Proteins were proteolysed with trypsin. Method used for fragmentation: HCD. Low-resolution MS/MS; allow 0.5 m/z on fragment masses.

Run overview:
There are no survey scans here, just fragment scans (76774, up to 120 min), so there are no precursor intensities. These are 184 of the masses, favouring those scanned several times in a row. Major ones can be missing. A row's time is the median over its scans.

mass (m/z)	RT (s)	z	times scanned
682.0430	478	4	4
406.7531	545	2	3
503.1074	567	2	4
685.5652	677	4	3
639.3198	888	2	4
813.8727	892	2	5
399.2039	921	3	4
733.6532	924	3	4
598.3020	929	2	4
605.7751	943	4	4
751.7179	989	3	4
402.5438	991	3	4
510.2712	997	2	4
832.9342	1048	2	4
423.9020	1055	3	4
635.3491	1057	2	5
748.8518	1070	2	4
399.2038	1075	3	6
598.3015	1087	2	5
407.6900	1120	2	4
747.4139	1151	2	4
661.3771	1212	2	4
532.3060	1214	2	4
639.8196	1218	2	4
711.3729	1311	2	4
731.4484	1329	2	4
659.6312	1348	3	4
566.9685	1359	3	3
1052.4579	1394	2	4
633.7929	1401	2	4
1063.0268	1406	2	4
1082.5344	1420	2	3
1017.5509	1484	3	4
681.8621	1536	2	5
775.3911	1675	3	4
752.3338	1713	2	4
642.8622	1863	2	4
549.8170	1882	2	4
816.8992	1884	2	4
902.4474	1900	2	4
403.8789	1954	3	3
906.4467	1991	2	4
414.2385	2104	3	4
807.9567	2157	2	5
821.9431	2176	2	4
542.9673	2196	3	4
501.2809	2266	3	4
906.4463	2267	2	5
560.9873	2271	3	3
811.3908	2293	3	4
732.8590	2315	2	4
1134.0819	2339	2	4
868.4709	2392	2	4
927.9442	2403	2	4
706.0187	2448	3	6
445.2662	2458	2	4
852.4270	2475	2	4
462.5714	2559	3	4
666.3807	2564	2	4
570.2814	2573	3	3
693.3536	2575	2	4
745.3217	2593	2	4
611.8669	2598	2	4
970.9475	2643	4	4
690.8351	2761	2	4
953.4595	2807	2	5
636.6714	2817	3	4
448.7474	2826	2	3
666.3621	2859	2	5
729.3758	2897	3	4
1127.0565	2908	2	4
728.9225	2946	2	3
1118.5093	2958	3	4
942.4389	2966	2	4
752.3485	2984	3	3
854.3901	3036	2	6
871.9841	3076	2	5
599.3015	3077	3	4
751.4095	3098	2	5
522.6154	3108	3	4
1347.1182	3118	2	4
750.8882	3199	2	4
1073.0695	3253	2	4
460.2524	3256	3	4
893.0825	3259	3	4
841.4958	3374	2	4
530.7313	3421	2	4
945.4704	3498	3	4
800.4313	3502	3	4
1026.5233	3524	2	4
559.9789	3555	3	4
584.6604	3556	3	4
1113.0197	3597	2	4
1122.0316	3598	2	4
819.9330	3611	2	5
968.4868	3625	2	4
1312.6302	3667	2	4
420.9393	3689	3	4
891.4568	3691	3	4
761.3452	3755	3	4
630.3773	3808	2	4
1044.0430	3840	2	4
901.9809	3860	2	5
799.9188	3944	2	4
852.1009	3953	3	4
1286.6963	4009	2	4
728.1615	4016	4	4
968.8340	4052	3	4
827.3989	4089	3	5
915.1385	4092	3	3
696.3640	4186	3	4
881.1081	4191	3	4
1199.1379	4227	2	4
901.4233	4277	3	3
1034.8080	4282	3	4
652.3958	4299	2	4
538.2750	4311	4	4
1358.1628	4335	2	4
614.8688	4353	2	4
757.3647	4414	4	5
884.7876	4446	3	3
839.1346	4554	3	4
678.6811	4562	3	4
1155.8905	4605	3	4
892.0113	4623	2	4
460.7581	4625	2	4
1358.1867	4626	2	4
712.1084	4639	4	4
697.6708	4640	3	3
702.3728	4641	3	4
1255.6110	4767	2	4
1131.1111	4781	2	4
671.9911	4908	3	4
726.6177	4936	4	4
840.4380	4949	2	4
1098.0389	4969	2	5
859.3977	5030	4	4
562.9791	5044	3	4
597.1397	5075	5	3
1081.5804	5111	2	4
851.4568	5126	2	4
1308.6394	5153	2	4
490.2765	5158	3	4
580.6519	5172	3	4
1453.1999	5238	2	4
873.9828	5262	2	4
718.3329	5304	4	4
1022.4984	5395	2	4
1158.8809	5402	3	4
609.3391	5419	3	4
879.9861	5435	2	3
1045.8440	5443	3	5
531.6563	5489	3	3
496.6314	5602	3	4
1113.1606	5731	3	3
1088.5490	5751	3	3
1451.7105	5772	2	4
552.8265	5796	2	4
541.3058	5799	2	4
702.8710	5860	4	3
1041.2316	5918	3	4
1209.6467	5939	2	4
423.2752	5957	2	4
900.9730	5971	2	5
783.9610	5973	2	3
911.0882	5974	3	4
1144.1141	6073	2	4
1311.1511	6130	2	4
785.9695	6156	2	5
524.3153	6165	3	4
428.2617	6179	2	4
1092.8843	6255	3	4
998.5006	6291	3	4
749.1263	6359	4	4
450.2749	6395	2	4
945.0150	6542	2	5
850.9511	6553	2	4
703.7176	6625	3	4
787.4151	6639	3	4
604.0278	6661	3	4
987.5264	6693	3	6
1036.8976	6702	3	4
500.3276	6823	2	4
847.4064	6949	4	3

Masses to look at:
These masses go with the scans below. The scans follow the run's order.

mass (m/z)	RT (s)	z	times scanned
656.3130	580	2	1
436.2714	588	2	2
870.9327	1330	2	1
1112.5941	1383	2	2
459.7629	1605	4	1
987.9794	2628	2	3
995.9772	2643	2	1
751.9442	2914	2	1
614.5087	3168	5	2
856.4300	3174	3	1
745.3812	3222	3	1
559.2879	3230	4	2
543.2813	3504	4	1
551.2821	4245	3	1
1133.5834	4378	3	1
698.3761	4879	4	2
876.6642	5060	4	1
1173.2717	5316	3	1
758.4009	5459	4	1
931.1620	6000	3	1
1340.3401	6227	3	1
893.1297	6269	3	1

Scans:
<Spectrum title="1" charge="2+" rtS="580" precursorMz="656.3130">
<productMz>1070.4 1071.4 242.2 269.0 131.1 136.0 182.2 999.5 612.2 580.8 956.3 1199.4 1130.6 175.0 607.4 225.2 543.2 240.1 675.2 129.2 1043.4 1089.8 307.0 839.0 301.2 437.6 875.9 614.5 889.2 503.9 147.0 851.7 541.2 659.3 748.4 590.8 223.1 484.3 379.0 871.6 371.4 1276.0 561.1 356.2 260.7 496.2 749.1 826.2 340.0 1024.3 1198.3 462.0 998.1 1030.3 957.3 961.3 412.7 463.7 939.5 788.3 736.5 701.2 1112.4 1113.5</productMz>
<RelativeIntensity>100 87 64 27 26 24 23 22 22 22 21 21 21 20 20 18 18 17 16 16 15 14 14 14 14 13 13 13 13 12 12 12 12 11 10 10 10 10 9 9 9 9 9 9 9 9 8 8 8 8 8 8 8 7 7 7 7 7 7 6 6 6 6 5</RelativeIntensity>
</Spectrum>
Labelled peaks: none
Top hit: unknown

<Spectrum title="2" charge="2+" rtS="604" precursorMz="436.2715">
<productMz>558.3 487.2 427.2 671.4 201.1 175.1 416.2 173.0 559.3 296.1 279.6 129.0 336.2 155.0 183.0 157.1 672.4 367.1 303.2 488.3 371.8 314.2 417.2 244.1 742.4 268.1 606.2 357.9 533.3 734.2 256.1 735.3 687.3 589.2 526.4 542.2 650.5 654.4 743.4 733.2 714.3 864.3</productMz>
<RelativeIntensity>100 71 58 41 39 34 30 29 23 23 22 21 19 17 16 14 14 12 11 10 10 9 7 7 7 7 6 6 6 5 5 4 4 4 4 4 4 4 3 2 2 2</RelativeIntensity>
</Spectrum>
Labelled peaks:
175.1	y1
303.2	y2
416.2	y3
487.2	y4
244.1	y4++
558.3	y5
279.6	y5++
671.4	y6
336.2	y6++
742.4	y7
371.8	y7++
201.1	b2
314.2	b3
157.1	y1-H2O
654.4	y6-NH3
183.0	b2-H2O
296.1	b3-H2O
367.1	b4-H2O
173.0	a2
427.2	precursor-H2O++
417.2	y3 iso1
488.3	y4 iso1
559.3	y5 iso1
672.4	y6 iso1
743.4	y7 iso1
Top hit: EALAALKR (99%)

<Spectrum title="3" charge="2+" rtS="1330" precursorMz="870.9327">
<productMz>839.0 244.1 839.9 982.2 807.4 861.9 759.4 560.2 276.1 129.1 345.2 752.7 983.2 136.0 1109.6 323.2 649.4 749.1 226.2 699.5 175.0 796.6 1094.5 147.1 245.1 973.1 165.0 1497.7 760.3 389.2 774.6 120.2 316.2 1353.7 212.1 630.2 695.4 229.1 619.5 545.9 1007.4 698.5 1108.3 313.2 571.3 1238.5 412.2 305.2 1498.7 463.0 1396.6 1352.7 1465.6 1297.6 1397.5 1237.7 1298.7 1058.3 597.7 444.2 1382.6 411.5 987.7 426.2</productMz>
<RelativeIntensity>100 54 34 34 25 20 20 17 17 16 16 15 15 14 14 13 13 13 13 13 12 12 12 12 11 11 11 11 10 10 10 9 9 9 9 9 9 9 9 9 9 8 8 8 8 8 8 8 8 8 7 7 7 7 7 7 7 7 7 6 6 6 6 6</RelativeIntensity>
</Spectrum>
Labelled peaks:
147.1	y1
244.1	y2
345.2	y3
444.2	y4
1237.7	y10
619.5	y10++
1352.7	y11
1465.6	y12
276.1	b2
389.2	b3
1297.6	b10
649.4	b10++
1396.6	b11
1497.7	b12
129.1	y1-H2O
226.2	y2-H2O
426.2	y4-H2O
545.9	y9-H2O++
120.2	a1
861.9	precursor-H2O++
1298.7	b10 iso1
1397.5	b11 iso1
1498.7	b12 iso1
Top hit: M(+15.99)QLN(+0.98)EELRHEVTPK (90%)

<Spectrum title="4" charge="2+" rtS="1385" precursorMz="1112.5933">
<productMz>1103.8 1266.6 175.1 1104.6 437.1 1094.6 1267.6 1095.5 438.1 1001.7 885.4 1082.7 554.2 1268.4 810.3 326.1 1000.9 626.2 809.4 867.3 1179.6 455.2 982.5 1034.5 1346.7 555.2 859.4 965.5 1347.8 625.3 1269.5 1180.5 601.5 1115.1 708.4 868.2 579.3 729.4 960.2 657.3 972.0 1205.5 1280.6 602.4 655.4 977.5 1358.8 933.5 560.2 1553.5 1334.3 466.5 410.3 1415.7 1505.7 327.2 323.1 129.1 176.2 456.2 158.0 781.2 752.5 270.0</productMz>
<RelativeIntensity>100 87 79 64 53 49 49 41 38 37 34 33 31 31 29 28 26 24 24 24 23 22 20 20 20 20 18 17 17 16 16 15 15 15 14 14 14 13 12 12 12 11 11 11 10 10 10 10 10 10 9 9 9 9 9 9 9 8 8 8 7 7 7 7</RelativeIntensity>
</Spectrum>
Labelled peaks:
175.1	y1
579.3	y4
708.4	y5
1415.7	y11
885.4	y14++
270.0	b3
455.2	b5
809.4	b8
1094.6	b11
158.0	y1-NH3
437.1	b5-H2O
977.5	b10-H2O
781.2	a8
1103.8	precursor-H2O++
1104.6	precursor-NH3++
456.2	b5 iso1
1095.5	b11 iso1
Top hit: IGVNAPKEVSVHREEIYQR (90%)

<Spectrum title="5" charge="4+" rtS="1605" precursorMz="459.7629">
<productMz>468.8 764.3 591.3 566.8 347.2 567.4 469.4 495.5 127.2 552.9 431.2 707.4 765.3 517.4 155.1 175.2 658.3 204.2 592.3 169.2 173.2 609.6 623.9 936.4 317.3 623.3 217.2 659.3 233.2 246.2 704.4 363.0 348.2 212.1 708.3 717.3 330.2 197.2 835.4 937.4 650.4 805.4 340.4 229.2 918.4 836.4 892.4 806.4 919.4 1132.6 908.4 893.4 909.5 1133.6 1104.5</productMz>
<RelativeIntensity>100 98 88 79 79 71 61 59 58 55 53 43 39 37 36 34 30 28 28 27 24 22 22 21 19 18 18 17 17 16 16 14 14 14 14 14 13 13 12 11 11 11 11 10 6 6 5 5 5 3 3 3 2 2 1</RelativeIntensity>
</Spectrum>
Labelled peaks:
175.2	y1
246.2	y2
347.2	y3
591.3	y5
704.4	y6
707.4	b6
835.4	b7
936.4	b8
468.8	b8++
517.4	b9++
1132.6	b10
566.8	b10++
623.3	b11++
229.2	y2-NH3
330.2	y3-NH3
918.4	b8-H2O
592.3	y5 iso1
708.3	b6 iso1
836.4	b7 iso1
937.4	b8 iso1
1133.6	b10 iso1
Top hit: ALRQTHQTPVIMLTAR (99%)

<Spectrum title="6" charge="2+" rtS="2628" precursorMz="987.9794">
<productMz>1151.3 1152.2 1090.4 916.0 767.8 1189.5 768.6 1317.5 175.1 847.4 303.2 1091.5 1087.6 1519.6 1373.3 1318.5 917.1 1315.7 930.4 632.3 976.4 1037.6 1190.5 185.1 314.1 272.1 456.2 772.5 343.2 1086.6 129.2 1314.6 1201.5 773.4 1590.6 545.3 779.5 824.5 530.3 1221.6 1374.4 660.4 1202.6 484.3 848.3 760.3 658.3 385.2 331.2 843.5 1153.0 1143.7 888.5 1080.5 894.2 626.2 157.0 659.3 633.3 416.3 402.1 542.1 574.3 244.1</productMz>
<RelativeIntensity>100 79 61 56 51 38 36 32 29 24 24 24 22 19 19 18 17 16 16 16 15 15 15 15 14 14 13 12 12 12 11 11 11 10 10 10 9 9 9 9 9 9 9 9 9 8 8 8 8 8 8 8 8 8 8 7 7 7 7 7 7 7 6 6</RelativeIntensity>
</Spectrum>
Labelled peaks:
175.1	y1
303.2	y3
416.3	y4
530.3	y5
847.4	y8
976.4	y9
1090.4	y10
1189.5	y11
1317.5	y12
1519.6	y13
1590.6	y14
185.1	b2
314.1	b3
385.2	b4
456.2	b5
658.3	b6
760.3	y7 or y13++
848.3	y8 iso1
1091.5	y10 iso1
1190.5	y11 iso1
1318.5	y12 iso1
Top hit: IAEAAW(+15.99)QVNESTENIGAR (90%)

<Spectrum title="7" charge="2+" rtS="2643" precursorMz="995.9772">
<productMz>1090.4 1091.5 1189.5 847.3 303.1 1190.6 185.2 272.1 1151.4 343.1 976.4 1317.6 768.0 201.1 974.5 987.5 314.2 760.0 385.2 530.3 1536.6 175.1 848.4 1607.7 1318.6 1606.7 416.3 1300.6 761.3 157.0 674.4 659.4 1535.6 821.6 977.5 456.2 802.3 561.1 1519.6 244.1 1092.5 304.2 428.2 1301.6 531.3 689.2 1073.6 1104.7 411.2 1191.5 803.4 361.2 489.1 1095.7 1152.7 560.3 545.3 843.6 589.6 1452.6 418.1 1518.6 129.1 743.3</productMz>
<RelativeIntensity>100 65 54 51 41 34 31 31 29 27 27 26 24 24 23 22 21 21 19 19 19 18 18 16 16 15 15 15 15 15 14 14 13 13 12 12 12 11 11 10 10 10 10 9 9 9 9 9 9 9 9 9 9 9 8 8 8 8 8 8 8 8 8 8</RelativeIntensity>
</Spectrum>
Against scan 6, the neutral mass is about 16.00 Da heavier. The peaks in common include scan 6's y3, y4, y5, y8, y9, y10, y11 and y12. Moved by the same mass: scan 6's b6 to 674.4, y13 to 1535.6, y14 to 1606.7.
Labelled peaks:
175.1	y1
303.1	y3
416.3	y4
530.3	y5
659.4	y6
847.3	y8
976.4	y9
1090.4	y10
1189.5	y11
1317.6	y12
1535.6	y13
1606.7	y14
185.2	b2
314.2	b3
385.2	b4
456.2	b5
674.4	b6
802.3	b7
743.3	y7-NH3
1300.6	y12-NH3
1518.6	y13-NH3
428.2	a5
157.0	a2 or y1-H2O
848.4	y8 iso1
977.5	y9 iso1
1091.5	y10 iso1
1190.6	y11 iso1
1301.6	y12-NH3 iso1
1318.6	y12 iso1
1607.7	y14 iso1
Top hit: IAEAAW(+31.99)QVNESTENIGAR (90%)

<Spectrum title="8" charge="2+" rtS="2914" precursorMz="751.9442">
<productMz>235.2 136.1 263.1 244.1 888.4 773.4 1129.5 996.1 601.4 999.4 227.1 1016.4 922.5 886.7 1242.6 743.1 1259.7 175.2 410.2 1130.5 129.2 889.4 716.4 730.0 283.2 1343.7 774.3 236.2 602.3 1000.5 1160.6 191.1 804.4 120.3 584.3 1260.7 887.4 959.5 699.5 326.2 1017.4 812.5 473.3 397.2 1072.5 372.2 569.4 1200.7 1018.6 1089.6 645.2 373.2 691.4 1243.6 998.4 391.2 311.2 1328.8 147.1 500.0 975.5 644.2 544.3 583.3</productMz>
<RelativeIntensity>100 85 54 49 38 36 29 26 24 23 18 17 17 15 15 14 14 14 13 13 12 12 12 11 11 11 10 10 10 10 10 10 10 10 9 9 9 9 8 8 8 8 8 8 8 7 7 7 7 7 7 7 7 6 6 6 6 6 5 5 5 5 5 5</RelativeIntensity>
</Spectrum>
Labelled peaks:
175.2	y1
544.3	y4
691.4	y5
804.4	y6
1089.6	y9
1160.6	y10
1259.7	y11
244.1	b2
699.5	b7
812.5	b8
959.5	b9
1200.7	b11
1328.8	b12
227.1	b2-NH3
326.2	b3-NH3
397.2	b4-NH3
569.4	b6-NH3
743.1	precursor-H2O++
120.3	Imm-F
1260.7	y11 iso1
Top hit: SRVAATILFLQQR (99%)

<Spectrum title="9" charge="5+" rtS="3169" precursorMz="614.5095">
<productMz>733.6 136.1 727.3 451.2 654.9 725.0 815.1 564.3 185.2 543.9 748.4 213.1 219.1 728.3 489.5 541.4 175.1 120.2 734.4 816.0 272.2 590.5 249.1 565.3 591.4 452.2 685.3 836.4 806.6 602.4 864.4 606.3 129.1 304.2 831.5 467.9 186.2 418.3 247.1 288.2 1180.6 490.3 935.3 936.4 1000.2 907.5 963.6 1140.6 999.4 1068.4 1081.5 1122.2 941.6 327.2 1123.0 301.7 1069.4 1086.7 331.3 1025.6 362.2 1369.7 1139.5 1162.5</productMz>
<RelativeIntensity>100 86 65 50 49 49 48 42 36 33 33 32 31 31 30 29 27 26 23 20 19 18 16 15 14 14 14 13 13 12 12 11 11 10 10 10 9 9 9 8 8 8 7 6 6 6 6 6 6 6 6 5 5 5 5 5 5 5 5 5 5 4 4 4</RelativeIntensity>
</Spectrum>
Labelled peaks:
175.1	y1
304.2	y2
451.2	y3
564.3	y4
727.3	y5
1068.4	y9
831.5	y14++
941.6	y24+++
247.1	b2
362.2	b3
1081.5	b9
541.4	b9++
1180.6	b10
654.9	b11++
806.6	b14++
864.4	b15++
1086.7	b19++
725.0	b19+++
1122.2	b20++
748.4	b20+++
836.4	b7-NH3
219.1	a2
120.2	Imm-F
136.1	Imm-Y
452.2	y3 iso1
565.3	y4 iso1
728.3	y5 iso1
Top hit: FVDTPRHVEVQVFGDHHGNAVYLFER (99%)

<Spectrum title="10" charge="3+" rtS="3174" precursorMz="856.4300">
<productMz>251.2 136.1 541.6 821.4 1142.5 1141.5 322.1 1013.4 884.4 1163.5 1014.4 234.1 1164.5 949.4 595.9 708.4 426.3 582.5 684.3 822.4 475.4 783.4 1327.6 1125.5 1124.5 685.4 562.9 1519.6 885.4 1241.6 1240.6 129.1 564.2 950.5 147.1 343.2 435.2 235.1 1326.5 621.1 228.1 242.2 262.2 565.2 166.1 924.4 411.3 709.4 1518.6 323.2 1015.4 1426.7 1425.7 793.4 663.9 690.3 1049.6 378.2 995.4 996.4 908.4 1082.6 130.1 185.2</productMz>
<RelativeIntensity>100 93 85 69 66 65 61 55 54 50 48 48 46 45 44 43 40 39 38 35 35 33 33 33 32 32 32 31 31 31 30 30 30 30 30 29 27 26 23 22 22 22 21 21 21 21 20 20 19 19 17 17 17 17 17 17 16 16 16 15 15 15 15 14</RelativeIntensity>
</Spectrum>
Labelled peaks:
147.1	y1
426.3	y4
684.3	y6
783.4	y7
884.4	y8
1013.4	y9
1141.5	y10
1240.6	y11
621.1	y11++
1518.6	y13
251.2	b2
322.1	b3
435.2	b4
564.2	b5
708.4	b7
821.4	b8
411.3	b8++
949.4	b9
475.4	b9++
1163.5	b11
582.5	b11++
1326.5	b12
663.9	b12++
1425.7	b13
129.1	y1-H2O
995.4	y9-H2O
690.3	b7-H2O
793.4	a8
136.1	Imm-Y
709.4	b7 iso1
822.4	b8 iso1
885.4	y8 iso1
950.5	b9 iso1
1164.5	b11 iso1
1426.7	b13 iso1
Top hit: LHALESGIQVDYVQETVEEHAAK with an M+1 precursor (85%)

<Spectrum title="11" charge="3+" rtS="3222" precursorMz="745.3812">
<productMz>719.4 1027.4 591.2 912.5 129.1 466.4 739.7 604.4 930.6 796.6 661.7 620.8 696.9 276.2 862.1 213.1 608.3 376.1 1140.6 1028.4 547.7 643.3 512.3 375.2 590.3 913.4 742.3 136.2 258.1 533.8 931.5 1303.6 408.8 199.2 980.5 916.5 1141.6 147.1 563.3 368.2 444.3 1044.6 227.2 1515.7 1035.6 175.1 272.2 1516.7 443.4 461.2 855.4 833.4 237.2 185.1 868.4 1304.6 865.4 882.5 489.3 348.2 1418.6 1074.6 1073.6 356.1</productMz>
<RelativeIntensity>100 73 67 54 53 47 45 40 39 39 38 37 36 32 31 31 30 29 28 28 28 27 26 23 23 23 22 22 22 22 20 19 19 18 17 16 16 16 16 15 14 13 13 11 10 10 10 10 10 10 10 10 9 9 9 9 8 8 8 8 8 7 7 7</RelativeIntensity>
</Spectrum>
Labelled peaks:
147.1	y1
276.2	y2
375.2	y3
512.3	y4
643.3	y5
742.3	y6
855.4	y7
912.5	y8
1027.4	y9
1140.6	y10
1303.6	y11
1418.6	y12
1515.7	y13
272.2	b2
444.3	b4
591.2	b5
719.4	b6
408.8	b7++
466.4	b8++
547.7	b9++
604.4	b10++
661.7	b11++
796.6	b14++
862.1	b15++
930.6	b16++
620.8	b16+++
1044.6	b18++
696.9	b18+++
258.1	y2-H2O
1035.6	b18-H2O++
129.1	a1
563.3	a5
739.7	precursor-H2O+++
136.2	Imm-Y
1028.4	y9 iso1
1141.6	y10 iso1
1516.7	y13 iso1
Top hit: RDATFKPDYLDGLVMHVEK (99%)

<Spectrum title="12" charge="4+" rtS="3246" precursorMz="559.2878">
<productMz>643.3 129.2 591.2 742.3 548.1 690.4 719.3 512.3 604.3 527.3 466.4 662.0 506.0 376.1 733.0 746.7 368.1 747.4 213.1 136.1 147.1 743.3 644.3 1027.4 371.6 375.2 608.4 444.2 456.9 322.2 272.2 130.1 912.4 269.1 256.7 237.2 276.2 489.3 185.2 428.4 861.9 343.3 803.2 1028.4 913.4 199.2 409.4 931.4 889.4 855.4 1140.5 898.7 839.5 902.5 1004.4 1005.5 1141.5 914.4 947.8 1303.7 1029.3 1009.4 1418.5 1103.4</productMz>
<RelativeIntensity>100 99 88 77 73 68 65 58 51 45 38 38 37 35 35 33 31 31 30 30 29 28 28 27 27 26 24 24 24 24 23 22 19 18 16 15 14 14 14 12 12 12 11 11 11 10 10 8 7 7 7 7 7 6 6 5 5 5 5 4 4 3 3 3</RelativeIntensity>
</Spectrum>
Same neutral mass as scan 11, at another charge and at about the same time. Recurring here: that scan's y5, y6, y7, y8, y9, y10, y11 and y12.
Labelled peaks:
147.1	y1
276.2	y2
375.2	y3
512.3	y4
256.7	y4++
643.3	y5
322.2	y5++
742.3	y6
371.6	y6++
855.4	y7
428.4	y7++
912.4	y8
456.9	y8++
1027.4	y9
1140.5	y10
1303.7	y11
1418.5	y12
506.0	y13+++
272.2	b2
444.2	b4
591.2	b5
719.3	b6
931.4	b8
466.4	b8++
548.1	b9++
604.3	b10++
662.0	b11++
690.4	b12++
746.7	b13++
861.9	b15++
1009.4	y9-H2O
129.2	a1
343.3	y9+++ or b3
136.1	Imm-Y
644.3	y5 iso1
743.3	y6 iso1
1028.4	y9 iso1
1141.5	y10 iso1
Top hit: RDATFKPDYLDGLVMHVEK (99%)

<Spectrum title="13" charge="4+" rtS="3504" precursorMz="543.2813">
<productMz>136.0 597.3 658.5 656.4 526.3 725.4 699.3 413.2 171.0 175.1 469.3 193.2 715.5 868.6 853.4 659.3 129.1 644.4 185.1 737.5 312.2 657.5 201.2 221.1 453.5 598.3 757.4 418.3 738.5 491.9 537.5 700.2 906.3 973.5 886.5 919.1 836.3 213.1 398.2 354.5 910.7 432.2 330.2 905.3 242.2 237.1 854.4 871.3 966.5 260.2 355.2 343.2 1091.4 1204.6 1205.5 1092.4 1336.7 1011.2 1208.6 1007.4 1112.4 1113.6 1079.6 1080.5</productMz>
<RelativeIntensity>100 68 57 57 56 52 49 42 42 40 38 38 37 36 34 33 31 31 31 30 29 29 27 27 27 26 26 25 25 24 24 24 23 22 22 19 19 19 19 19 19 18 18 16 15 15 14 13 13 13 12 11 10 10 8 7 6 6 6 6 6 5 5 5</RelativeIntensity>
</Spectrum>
Labelled peaks:
175.1	y1
312.2	y2
413.2	y3
526.3	y4
597.3	y5
725.4	y6
853.4	y7
966.5	y8
1079.6	y9
1208.6	y10
1336.7	y11
737.5	y12++
491.9	y12+++
868.6	y14++
919.1	y15++
171.0	b2
1091.4	b9
1204.6	b10
836.3	y7-NH3
136.0	Imm-Y
598.3	y5 iso1
854.4	y7 iso1
1092.4	b9 iso1
1205.5	b10 iso1
Top hit: LGYTFN(+0.98)HQELLQQALTHR (85%); LGYTFNHQ(+0.98)ELLQQALTHR (10%)
Too few site-determining ions to place the modification firmly.

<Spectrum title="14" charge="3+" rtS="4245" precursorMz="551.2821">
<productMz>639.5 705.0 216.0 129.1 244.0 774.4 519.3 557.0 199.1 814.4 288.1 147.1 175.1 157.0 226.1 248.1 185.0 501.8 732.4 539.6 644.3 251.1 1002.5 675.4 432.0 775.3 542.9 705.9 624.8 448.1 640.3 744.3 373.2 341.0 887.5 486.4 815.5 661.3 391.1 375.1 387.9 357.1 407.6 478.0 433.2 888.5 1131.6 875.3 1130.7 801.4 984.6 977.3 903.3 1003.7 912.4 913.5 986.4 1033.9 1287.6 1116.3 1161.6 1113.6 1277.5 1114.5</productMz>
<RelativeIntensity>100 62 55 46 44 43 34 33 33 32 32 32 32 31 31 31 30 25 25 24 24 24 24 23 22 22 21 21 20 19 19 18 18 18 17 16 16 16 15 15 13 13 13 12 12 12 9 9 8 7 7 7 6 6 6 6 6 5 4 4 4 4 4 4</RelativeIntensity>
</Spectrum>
Labelled peaks:
147.1	y1
357.1	y3
486.4	y4
744.3	y6
251.1	b4++
519.3	b8++
129.1	y1-H2O
1002.5	y8-H2O
501.8	y8-H2O++
1277.5	b10-H2O
216.0	a2
226.1	y2-H2O or b2-H2O
244.0	y2 or b2
373.2	b3 or b6++
705.0	y11++ or b11++
1003.7	y8-H2O iso1
Top hit: N(+0.98)KEKMLYEEEIPK (98%)

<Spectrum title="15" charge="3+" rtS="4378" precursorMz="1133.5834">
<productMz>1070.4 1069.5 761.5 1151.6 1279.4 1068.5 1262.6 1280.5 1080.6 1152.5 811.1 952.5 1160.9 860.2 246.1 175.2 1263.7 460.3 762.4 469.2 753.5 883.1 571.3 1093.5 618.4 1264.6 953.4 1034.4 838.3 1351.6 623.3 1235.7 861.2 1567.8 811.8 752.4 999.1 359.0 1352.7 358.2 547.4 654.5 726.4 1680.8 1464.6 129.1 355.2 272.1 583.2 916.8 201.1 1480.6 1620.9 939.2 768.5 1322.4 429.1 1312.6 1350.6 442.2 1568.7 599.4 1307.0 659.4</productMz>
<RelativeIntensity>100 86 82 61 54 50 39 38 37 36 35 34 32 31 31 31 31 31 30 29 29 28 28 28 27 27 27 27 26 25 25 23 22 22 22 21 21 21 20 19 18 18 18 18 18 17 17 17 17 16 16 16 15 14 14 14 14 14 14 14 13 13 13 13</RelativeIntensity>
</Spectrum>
Labelled peaks:
175.2	y1
246.1	y2
460.3	y4
623.3	y5
838.3	y7
952.5	y8
1080.6	y9
1151.6	y10
1279.4	y11
1350.6	y12
939.2	y17++
355.2	b3
469.2	b4
768.5	b7
1093.5	b10
547.4	b10++
1235.7	b12
618.4	b12++
761.5	b15++
1620.9	b16
811.1	b16++
860.2	b17++
916.8	b18++
1262.6	y11-NH3
1567.8	b30-H2O++
129.1	a1
442.2	b8++ or y4-H2O
953.4	y8 iso1
1152.5	y10 iso1
1263.7	y11-NH3 iso1
1280.5	y11 iso1
Top hit: RVVNPSDDPIAASQAVVLSQAQAQNSQYTLAR with an M+1 precursor (30%); RVVNPSDDPIAASQAVVLSQAQ(+0.98)AQNSQYTLAR (25%); RVVNPSDDPIAASQAVVLSQ(+0.98)AQAQNSQYTLAR (15%); RVVNPSDDPIAASQAVVLSQAQAQN(+0.98)SQYTLAR (5%)

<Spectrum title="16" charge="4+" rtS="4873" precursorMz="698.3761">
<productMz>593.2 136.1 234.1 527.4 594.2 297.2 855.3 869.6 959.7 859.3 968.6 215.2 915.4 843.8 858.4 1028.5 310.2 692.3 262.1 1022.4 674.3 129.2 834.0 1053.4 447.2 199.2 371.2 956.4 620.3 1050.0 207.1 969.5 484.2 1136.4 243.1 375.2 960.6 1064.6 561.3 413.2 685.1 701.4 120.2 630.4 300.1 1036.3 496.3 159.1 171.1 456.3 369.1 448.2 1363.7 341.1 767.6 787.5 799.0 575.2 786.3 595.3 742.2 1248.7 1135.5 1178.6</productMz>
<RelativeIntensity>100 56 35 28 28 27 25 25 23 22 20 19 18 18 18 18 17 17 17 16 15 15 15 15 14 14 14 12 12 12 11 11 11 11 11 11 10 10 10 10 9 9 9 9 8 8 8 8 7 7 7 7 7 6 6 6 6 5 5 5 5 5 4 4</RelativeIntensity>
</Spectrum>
Labelled peaks:
310.2	y2
496.3	y4
593.2	y5
297.2	y5++
692.3	y6
855.3	y7
956.4	y8
1053.4	y9
527.4	y9++
843.8	y23+++
262.1	b2
375.2	b3
561.3	b5
674.3	b6
787.5	b7
915.4	b8
834.0	b15++
869.6	b16++
968.6	b18++
575.2	y5-H2O
234.1	a2
1050.0	b19++ or y19-H2O++
136.1	Imm-Y
594.2	y5 iso1
Top hit: NFIDAIIKEK(+42.01)INPAGAPTYVPGEYK (45%); NFIDAIIK(+42.01)EKINPAGAPTYVPGEYK (25%)
Too few site-determining ions to place the modification firmly.

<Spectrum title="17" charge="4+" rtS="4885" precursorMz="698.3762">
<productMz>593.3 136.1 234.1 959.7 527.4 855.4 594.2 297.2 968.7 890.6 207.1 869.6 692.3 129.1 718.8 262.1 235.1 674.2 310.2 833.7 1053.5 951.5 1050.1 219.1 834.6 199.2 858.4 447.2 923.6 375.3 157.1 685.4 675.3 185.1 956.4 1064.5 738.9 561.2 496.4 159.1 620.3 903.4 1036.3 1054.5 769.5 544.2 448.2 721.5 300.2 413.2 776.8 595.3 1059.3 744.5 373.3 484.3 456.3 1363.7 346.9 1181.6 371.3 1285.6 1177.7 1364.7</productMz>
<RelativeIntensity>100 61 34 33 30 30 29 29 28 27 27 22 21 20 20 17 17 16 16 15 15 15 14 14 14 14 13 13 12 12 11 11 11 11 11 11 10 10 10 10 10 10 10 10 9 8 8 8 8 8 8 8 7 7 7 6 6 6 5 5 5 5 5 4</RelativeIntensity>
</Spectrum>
Labelled peaks:
310.2	y2
496.4	y4
593.3	y5
297.2	y5++
692.3	y6
346.9	y6++
855.4	y7
956.4	y8
1053.5	y9
527.4	y9++
1181.6	y11
1059.3	y19++
262.1	b2
375.3	b3
561.2	b5
721.5	b12++
869.6	b16++
968.7	b18++
129.1	y1-H2O
544.2	b5-NH3
769.5	b7-H2O
959.7	b18-H2O++
234.1	a2
1050.1	b19++ or y19-H2O++
136.1	Imm-Y
594.2	y5 iso1
1054.5	y9 iso1
Top hit: NFIDAIIKEK(+42.01)INPAGAPTYVPGEYK (60%); NFIDAIIK(+42.01)EKINPAGAPTYVPGEYK (10%)
Too few site-determining ions to place the modification firmly.

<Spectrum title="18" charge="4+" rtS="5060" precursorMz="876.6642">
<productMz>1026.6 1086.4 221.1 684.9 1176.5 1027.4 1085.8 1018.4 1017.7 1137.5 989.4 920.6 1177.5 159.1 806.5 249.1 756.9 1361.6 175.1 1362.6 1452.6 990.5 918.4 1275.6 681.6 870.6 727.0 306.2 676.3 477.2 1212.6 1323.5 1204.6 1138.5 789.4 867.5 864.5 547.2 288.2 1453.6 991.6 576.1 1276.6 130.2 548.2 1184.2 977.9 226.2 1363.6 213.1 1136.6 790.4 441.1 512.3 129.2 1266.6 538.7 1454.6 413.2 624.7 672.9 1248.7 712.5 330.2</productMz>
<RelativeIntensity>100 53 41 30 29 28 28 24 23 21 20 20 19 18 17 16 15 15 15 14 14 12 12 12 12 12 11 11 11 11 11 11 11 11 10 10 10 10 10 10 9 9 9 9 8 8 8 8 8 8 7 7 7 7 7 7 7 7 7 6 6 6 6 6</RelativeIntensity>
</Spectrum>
Labelled peaks:
175.1	y1
413.2	y3
712.5	y5
1212.6	y10
756.9	y12++
806.5	y13++
920.6	y15++
977.9	y16++
1026.6	y17++
684.9	y17+++
1184.2	y19++
249.1	b2
306.2	b3
1323.5	b12
1452.6	b13
727.0	b13++
288.2	b3-H2O
221.1	a2
159.1	Imm-W
1453.6	b13 iso1
Top hit: TFGFGAGREDVWEPDLDVNWGDEKAWLTHR (99%)

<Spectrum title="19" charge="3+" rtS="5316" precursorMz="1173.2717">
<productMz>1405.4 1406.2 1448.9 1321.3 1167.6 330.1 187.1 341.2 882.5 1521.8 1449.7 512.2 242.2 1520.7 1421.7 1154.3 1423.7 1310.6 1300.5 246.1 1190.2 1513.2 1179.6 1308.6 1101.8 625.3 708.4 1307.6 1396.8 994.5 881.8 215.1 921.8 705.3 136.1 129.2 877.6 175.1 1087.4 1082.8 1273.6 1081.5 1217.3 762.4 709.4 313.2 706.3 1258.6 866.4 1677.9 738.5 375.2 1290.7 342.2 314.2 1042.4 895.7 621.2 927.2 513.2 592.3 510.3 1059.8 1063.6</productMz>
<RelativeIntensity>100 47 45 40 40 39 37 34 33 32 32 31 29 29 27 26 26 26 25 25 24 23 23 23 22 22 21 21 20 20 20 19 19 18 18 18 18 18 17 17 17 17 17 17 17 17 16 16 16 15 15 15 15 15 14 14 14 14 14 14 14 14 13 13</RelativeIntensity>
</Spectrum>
Labelled peaks:
175.1	y1
246.1	y2
375.2	y3
512.2	y4
625.3	y5
313.2	y5++
738.5	y6
866.4	y7
994.5	y8
1081.5	y9
1310.6	y11
1423.7	y12
881.8	y15++
1300.5	y22++
1405.4	y24++
1448.9	y25++
1513.2	y26++
1101.8	y28+++
215.1	b2
330.1	b3
621.2	b5
708.4	b6
510.3	b9++
1190.2	y20-H2O++
187.1	a2
1063.6	y9-H2O or y27+++
136.1	Imm-Y
513.2	y4 iso1
Top hit: TLDYQSPLTTTRYTLPELLDNSQQLIHEAR with an M+1 precursor (98%)

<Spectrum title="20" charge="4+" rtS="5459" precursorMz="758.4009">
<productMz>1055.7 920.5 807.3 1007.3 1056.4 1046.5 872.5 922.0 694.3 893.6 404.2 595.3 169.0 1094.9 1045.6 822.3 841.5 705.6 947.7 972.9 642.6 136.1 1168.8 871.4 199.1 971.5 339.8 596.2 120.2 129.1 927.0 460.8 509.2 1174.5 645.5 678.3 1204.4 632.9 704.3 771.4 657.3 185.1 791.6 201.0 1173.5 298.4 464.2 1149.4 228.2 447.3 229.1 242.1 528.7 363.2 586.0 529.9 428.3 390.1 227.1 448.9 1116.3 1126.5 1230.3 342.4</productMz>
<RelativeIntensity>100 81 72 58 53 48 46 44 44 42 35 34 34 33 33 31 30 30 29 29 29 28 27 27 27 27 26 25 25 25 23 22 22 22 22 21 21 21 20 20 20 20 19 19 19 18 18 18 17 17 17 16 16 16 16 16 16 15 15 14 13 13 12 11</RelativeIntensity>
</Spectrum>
Labelled peaks:
363.2	y3
464.2	y4
595.3	y5
298.4	y5++
694.3	y6
841.5	y7
791.6	y13++
922.0	y15++
971.5	y16++
1007.3	y17++
1055.7	y18++
704.3	y18+++
678.3	b6
339.8	b6++
807.3	b7
404.2	b7++
920.5	b8
460.8	b8++
509.2	b9++
1045.6	b18++
1094.9	b19++
1168.8	b20++
120.2	Imm-F
Top hit: PIRVPDELPAVNFLREENVFVMTTSR with an M+1 precursor (90%)

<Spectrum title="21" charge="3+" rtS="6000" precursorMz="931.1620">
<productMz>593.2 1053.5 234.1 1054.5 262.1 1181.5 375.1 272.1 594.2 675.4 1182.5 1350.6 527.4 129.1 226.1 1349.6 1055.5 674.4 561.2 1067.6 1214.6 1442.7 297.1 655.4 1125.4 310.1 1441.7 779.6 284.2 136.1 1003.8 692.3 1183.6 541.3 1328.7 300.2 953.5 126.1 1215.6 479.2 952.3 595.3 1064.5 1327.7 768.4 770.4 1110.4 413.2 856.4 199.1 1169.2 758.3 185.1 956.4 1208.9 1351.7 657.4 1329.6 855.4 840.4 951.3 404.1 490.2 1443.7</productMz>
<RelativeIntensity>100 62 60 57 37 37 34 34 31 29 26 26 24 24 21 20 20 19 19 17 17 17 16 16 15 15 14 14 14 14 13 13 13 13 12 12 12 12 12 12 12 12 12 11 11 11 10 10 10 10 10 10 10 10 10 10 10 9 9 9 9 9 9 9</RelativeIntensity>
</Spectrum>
Labelled peaks:
310.1	y2
593.2	y5
297.1	y5++
692.3	y6
855.4	y7
956.4	y8
1053.5	y9
527.4	y9++
1181.5	y11
1349.6	y13
675.4	y13++
262.1	b2
375.1	b3
490.2	b4
561.2	b5
674.4	b6
1328.7	b11
1442.7	b12
129.1	y1-H2O
657.4	b6-NH3
234.1	a2
479.2	y4-NH3 or y8++
770.4	b13++ or b7-NH3
136.1	Imm-Y
594.2	y5 iso1
1182.5	y11 iso1
1329.6	b11 iso1
1443.7	b12 iso1
Top hit: NFIDAIIKEK(+43.01)INPAGAPTYVPGEYK (65%); NFIDAIIK(+43.01)EKINPAGAPTYVPGEYK (25%)
Too few site-determining ions to place the modification firmly.

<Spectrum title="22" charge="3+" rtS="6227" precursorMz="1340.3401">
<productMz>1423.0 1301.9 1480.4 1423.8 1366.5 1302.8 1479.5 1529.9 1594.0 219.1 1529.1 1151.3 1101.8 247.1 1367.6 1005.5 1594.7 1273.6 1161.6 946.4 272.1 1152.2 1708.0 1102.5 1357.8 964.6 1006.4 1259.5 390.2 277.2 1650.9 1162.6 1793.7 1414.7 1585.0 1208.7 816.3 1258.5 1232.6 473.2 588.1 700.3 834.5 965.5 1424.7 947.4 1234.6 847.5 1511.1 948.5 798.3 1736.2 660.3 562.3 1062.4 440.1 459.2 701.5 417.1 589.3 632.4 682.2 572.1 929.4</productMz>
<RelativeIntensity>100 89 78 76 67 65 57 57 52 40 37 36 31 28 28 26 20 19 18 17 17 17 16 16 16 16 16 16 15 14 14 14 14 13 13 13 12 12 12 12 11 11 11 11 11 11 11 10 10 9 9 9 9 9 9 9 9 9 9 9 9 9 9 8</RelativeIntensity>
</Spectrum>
Labelled peaks:
272.1	y2
660.3	y6
946.4	y9
1151.3	y22++
1273.6	y24++
1301.9	y25++
1366.5	y26++
1423.0	y27++
1479.5	y28++
1529.1	y29++
1594.0	y30++
1736.2	y33++
1258.5	y36+++
247.1	b2
473.2	y4-NH3
929.4	y9-NH3
1357.8	y26-H2O++
816.3	b8-NH3
219.1	a2
417.1	b4-H2O or b8++
588.1	b6-H2O or b11++
1101.8	b21++ or y21++
947.4	y9 iso1
Top hit: FVSTNGNLEVILEGEDVSGEIRTQEVAN(+0.98)AASQVAAFPR (25%); FVSTNGNLEVILEGEDVSGEIRTQEVANAASQ(+0.98)VAAFPR (10%)
Too few site-determining ions to place the modification firmly.

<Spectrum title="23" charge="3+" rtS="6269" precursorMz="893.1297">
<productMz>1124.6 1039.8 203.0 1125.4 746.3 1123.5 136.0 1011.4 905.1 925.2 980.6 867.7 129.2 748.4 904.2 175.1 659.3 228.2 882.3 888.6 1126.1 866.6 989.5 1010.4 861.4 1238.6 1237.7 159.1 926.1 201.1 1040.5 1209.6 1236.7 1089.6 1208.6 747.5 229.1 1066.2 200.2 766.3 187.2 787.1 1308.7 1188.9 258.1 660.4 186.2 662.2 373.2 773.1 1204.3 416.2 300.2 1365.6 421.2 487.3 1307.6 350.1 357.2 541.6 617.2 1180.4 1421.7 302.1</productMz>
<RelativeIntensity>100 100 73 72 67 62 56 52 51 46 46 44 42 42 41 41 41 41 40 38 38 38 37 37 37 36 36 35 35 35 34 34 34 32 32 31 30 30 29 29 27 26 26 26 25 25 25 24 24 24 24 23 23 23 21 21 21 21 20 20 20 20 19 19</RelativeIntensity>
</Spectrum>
Labelled peaks:
416.2	y3
617.2	y5
748.4	y6
861.4	y7
1208.6	y10
1307.6	y11
867.7	y15++
925.2	y16++
1039.8	y18++
1124.6	y20++
1188.9	y21++
1238.6	y22++
203.0	b2
302.1	b3
487.3	b5
175.1	a2
Top hit: AMVQGITQN(+0.98)NAQIVFEALMSNLRK (40%); AMVQGITQNN(+0.98)AQIVFEALMSNLRK (20%); AMVQGITQNNAQ(+0.98)IVFEALMSNLRK (15%)
Too few site-determining ions to place the modification firmly.

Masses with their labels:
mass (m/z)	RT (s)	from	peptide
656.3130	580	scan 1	no label
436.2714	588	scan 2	EALAALKR
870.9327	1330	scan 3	M(+15.99)QLN(+0.98)EELRHEVTPK
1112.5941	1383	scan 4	IGVNAPKEVSVHREEIYQR
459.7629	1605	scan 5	ALRQTHQTPVIMLTAR
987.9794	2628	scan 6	IAEAAW(+15.99)QVNESTENIGAR
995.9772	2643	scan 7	IAEAAW(+31.99)QVNESTENIGAR
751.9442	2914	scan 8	SRVAATILFLQQR
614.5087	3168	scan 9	FVDTPRHVEVQVFGDHHGNAVYLFER
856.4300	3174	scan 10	LHALESGIQVDYVQETVEEHAAK with an M+1 precursor
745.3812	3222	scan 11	RDATFKPDYLDGLVMHVEK
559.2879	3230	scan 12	RDATFKPDYLDGLVMHVEK
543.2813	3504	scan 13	LGYTFN(+0.98)HQELLQQALTHR (site uncertain)
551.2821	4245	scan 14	N(+0.98)KEKMLYEEEIPK
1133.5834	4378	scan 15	RVVNPSDDPIAASQAVVLSQAQAQNSQYTLAR with an M+1 precursor (only a guess)
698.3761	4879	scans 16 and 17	NFIDAIIKEK(+42.01)INPAGAPTYVPGEYK (uncertain)
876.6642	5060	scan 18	TFGFGAGREDVWEPDLDVNWGDEKAWLTHR
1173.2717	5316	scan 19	TLDYQSPLTTTRYTLPELLDNSQQLIHEAR with an M+1 precursor
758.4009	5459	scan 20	PIRVPDELPAVNFLREENVFVMTTSR with an M+1 precursor
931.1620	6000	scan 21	NFIDAIIKEK(+43.01)INPAGAPTYVPGEYK (site uncertain)
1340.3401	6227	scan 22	FVSTNGNLEVILEGEDVSGEIRTQEVAN(+0.98)AASQVAAFPR (only a guess)
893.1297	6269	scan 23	AMVQGITQN(+0.98)NAQIVFEALMSNLRK (only a guess)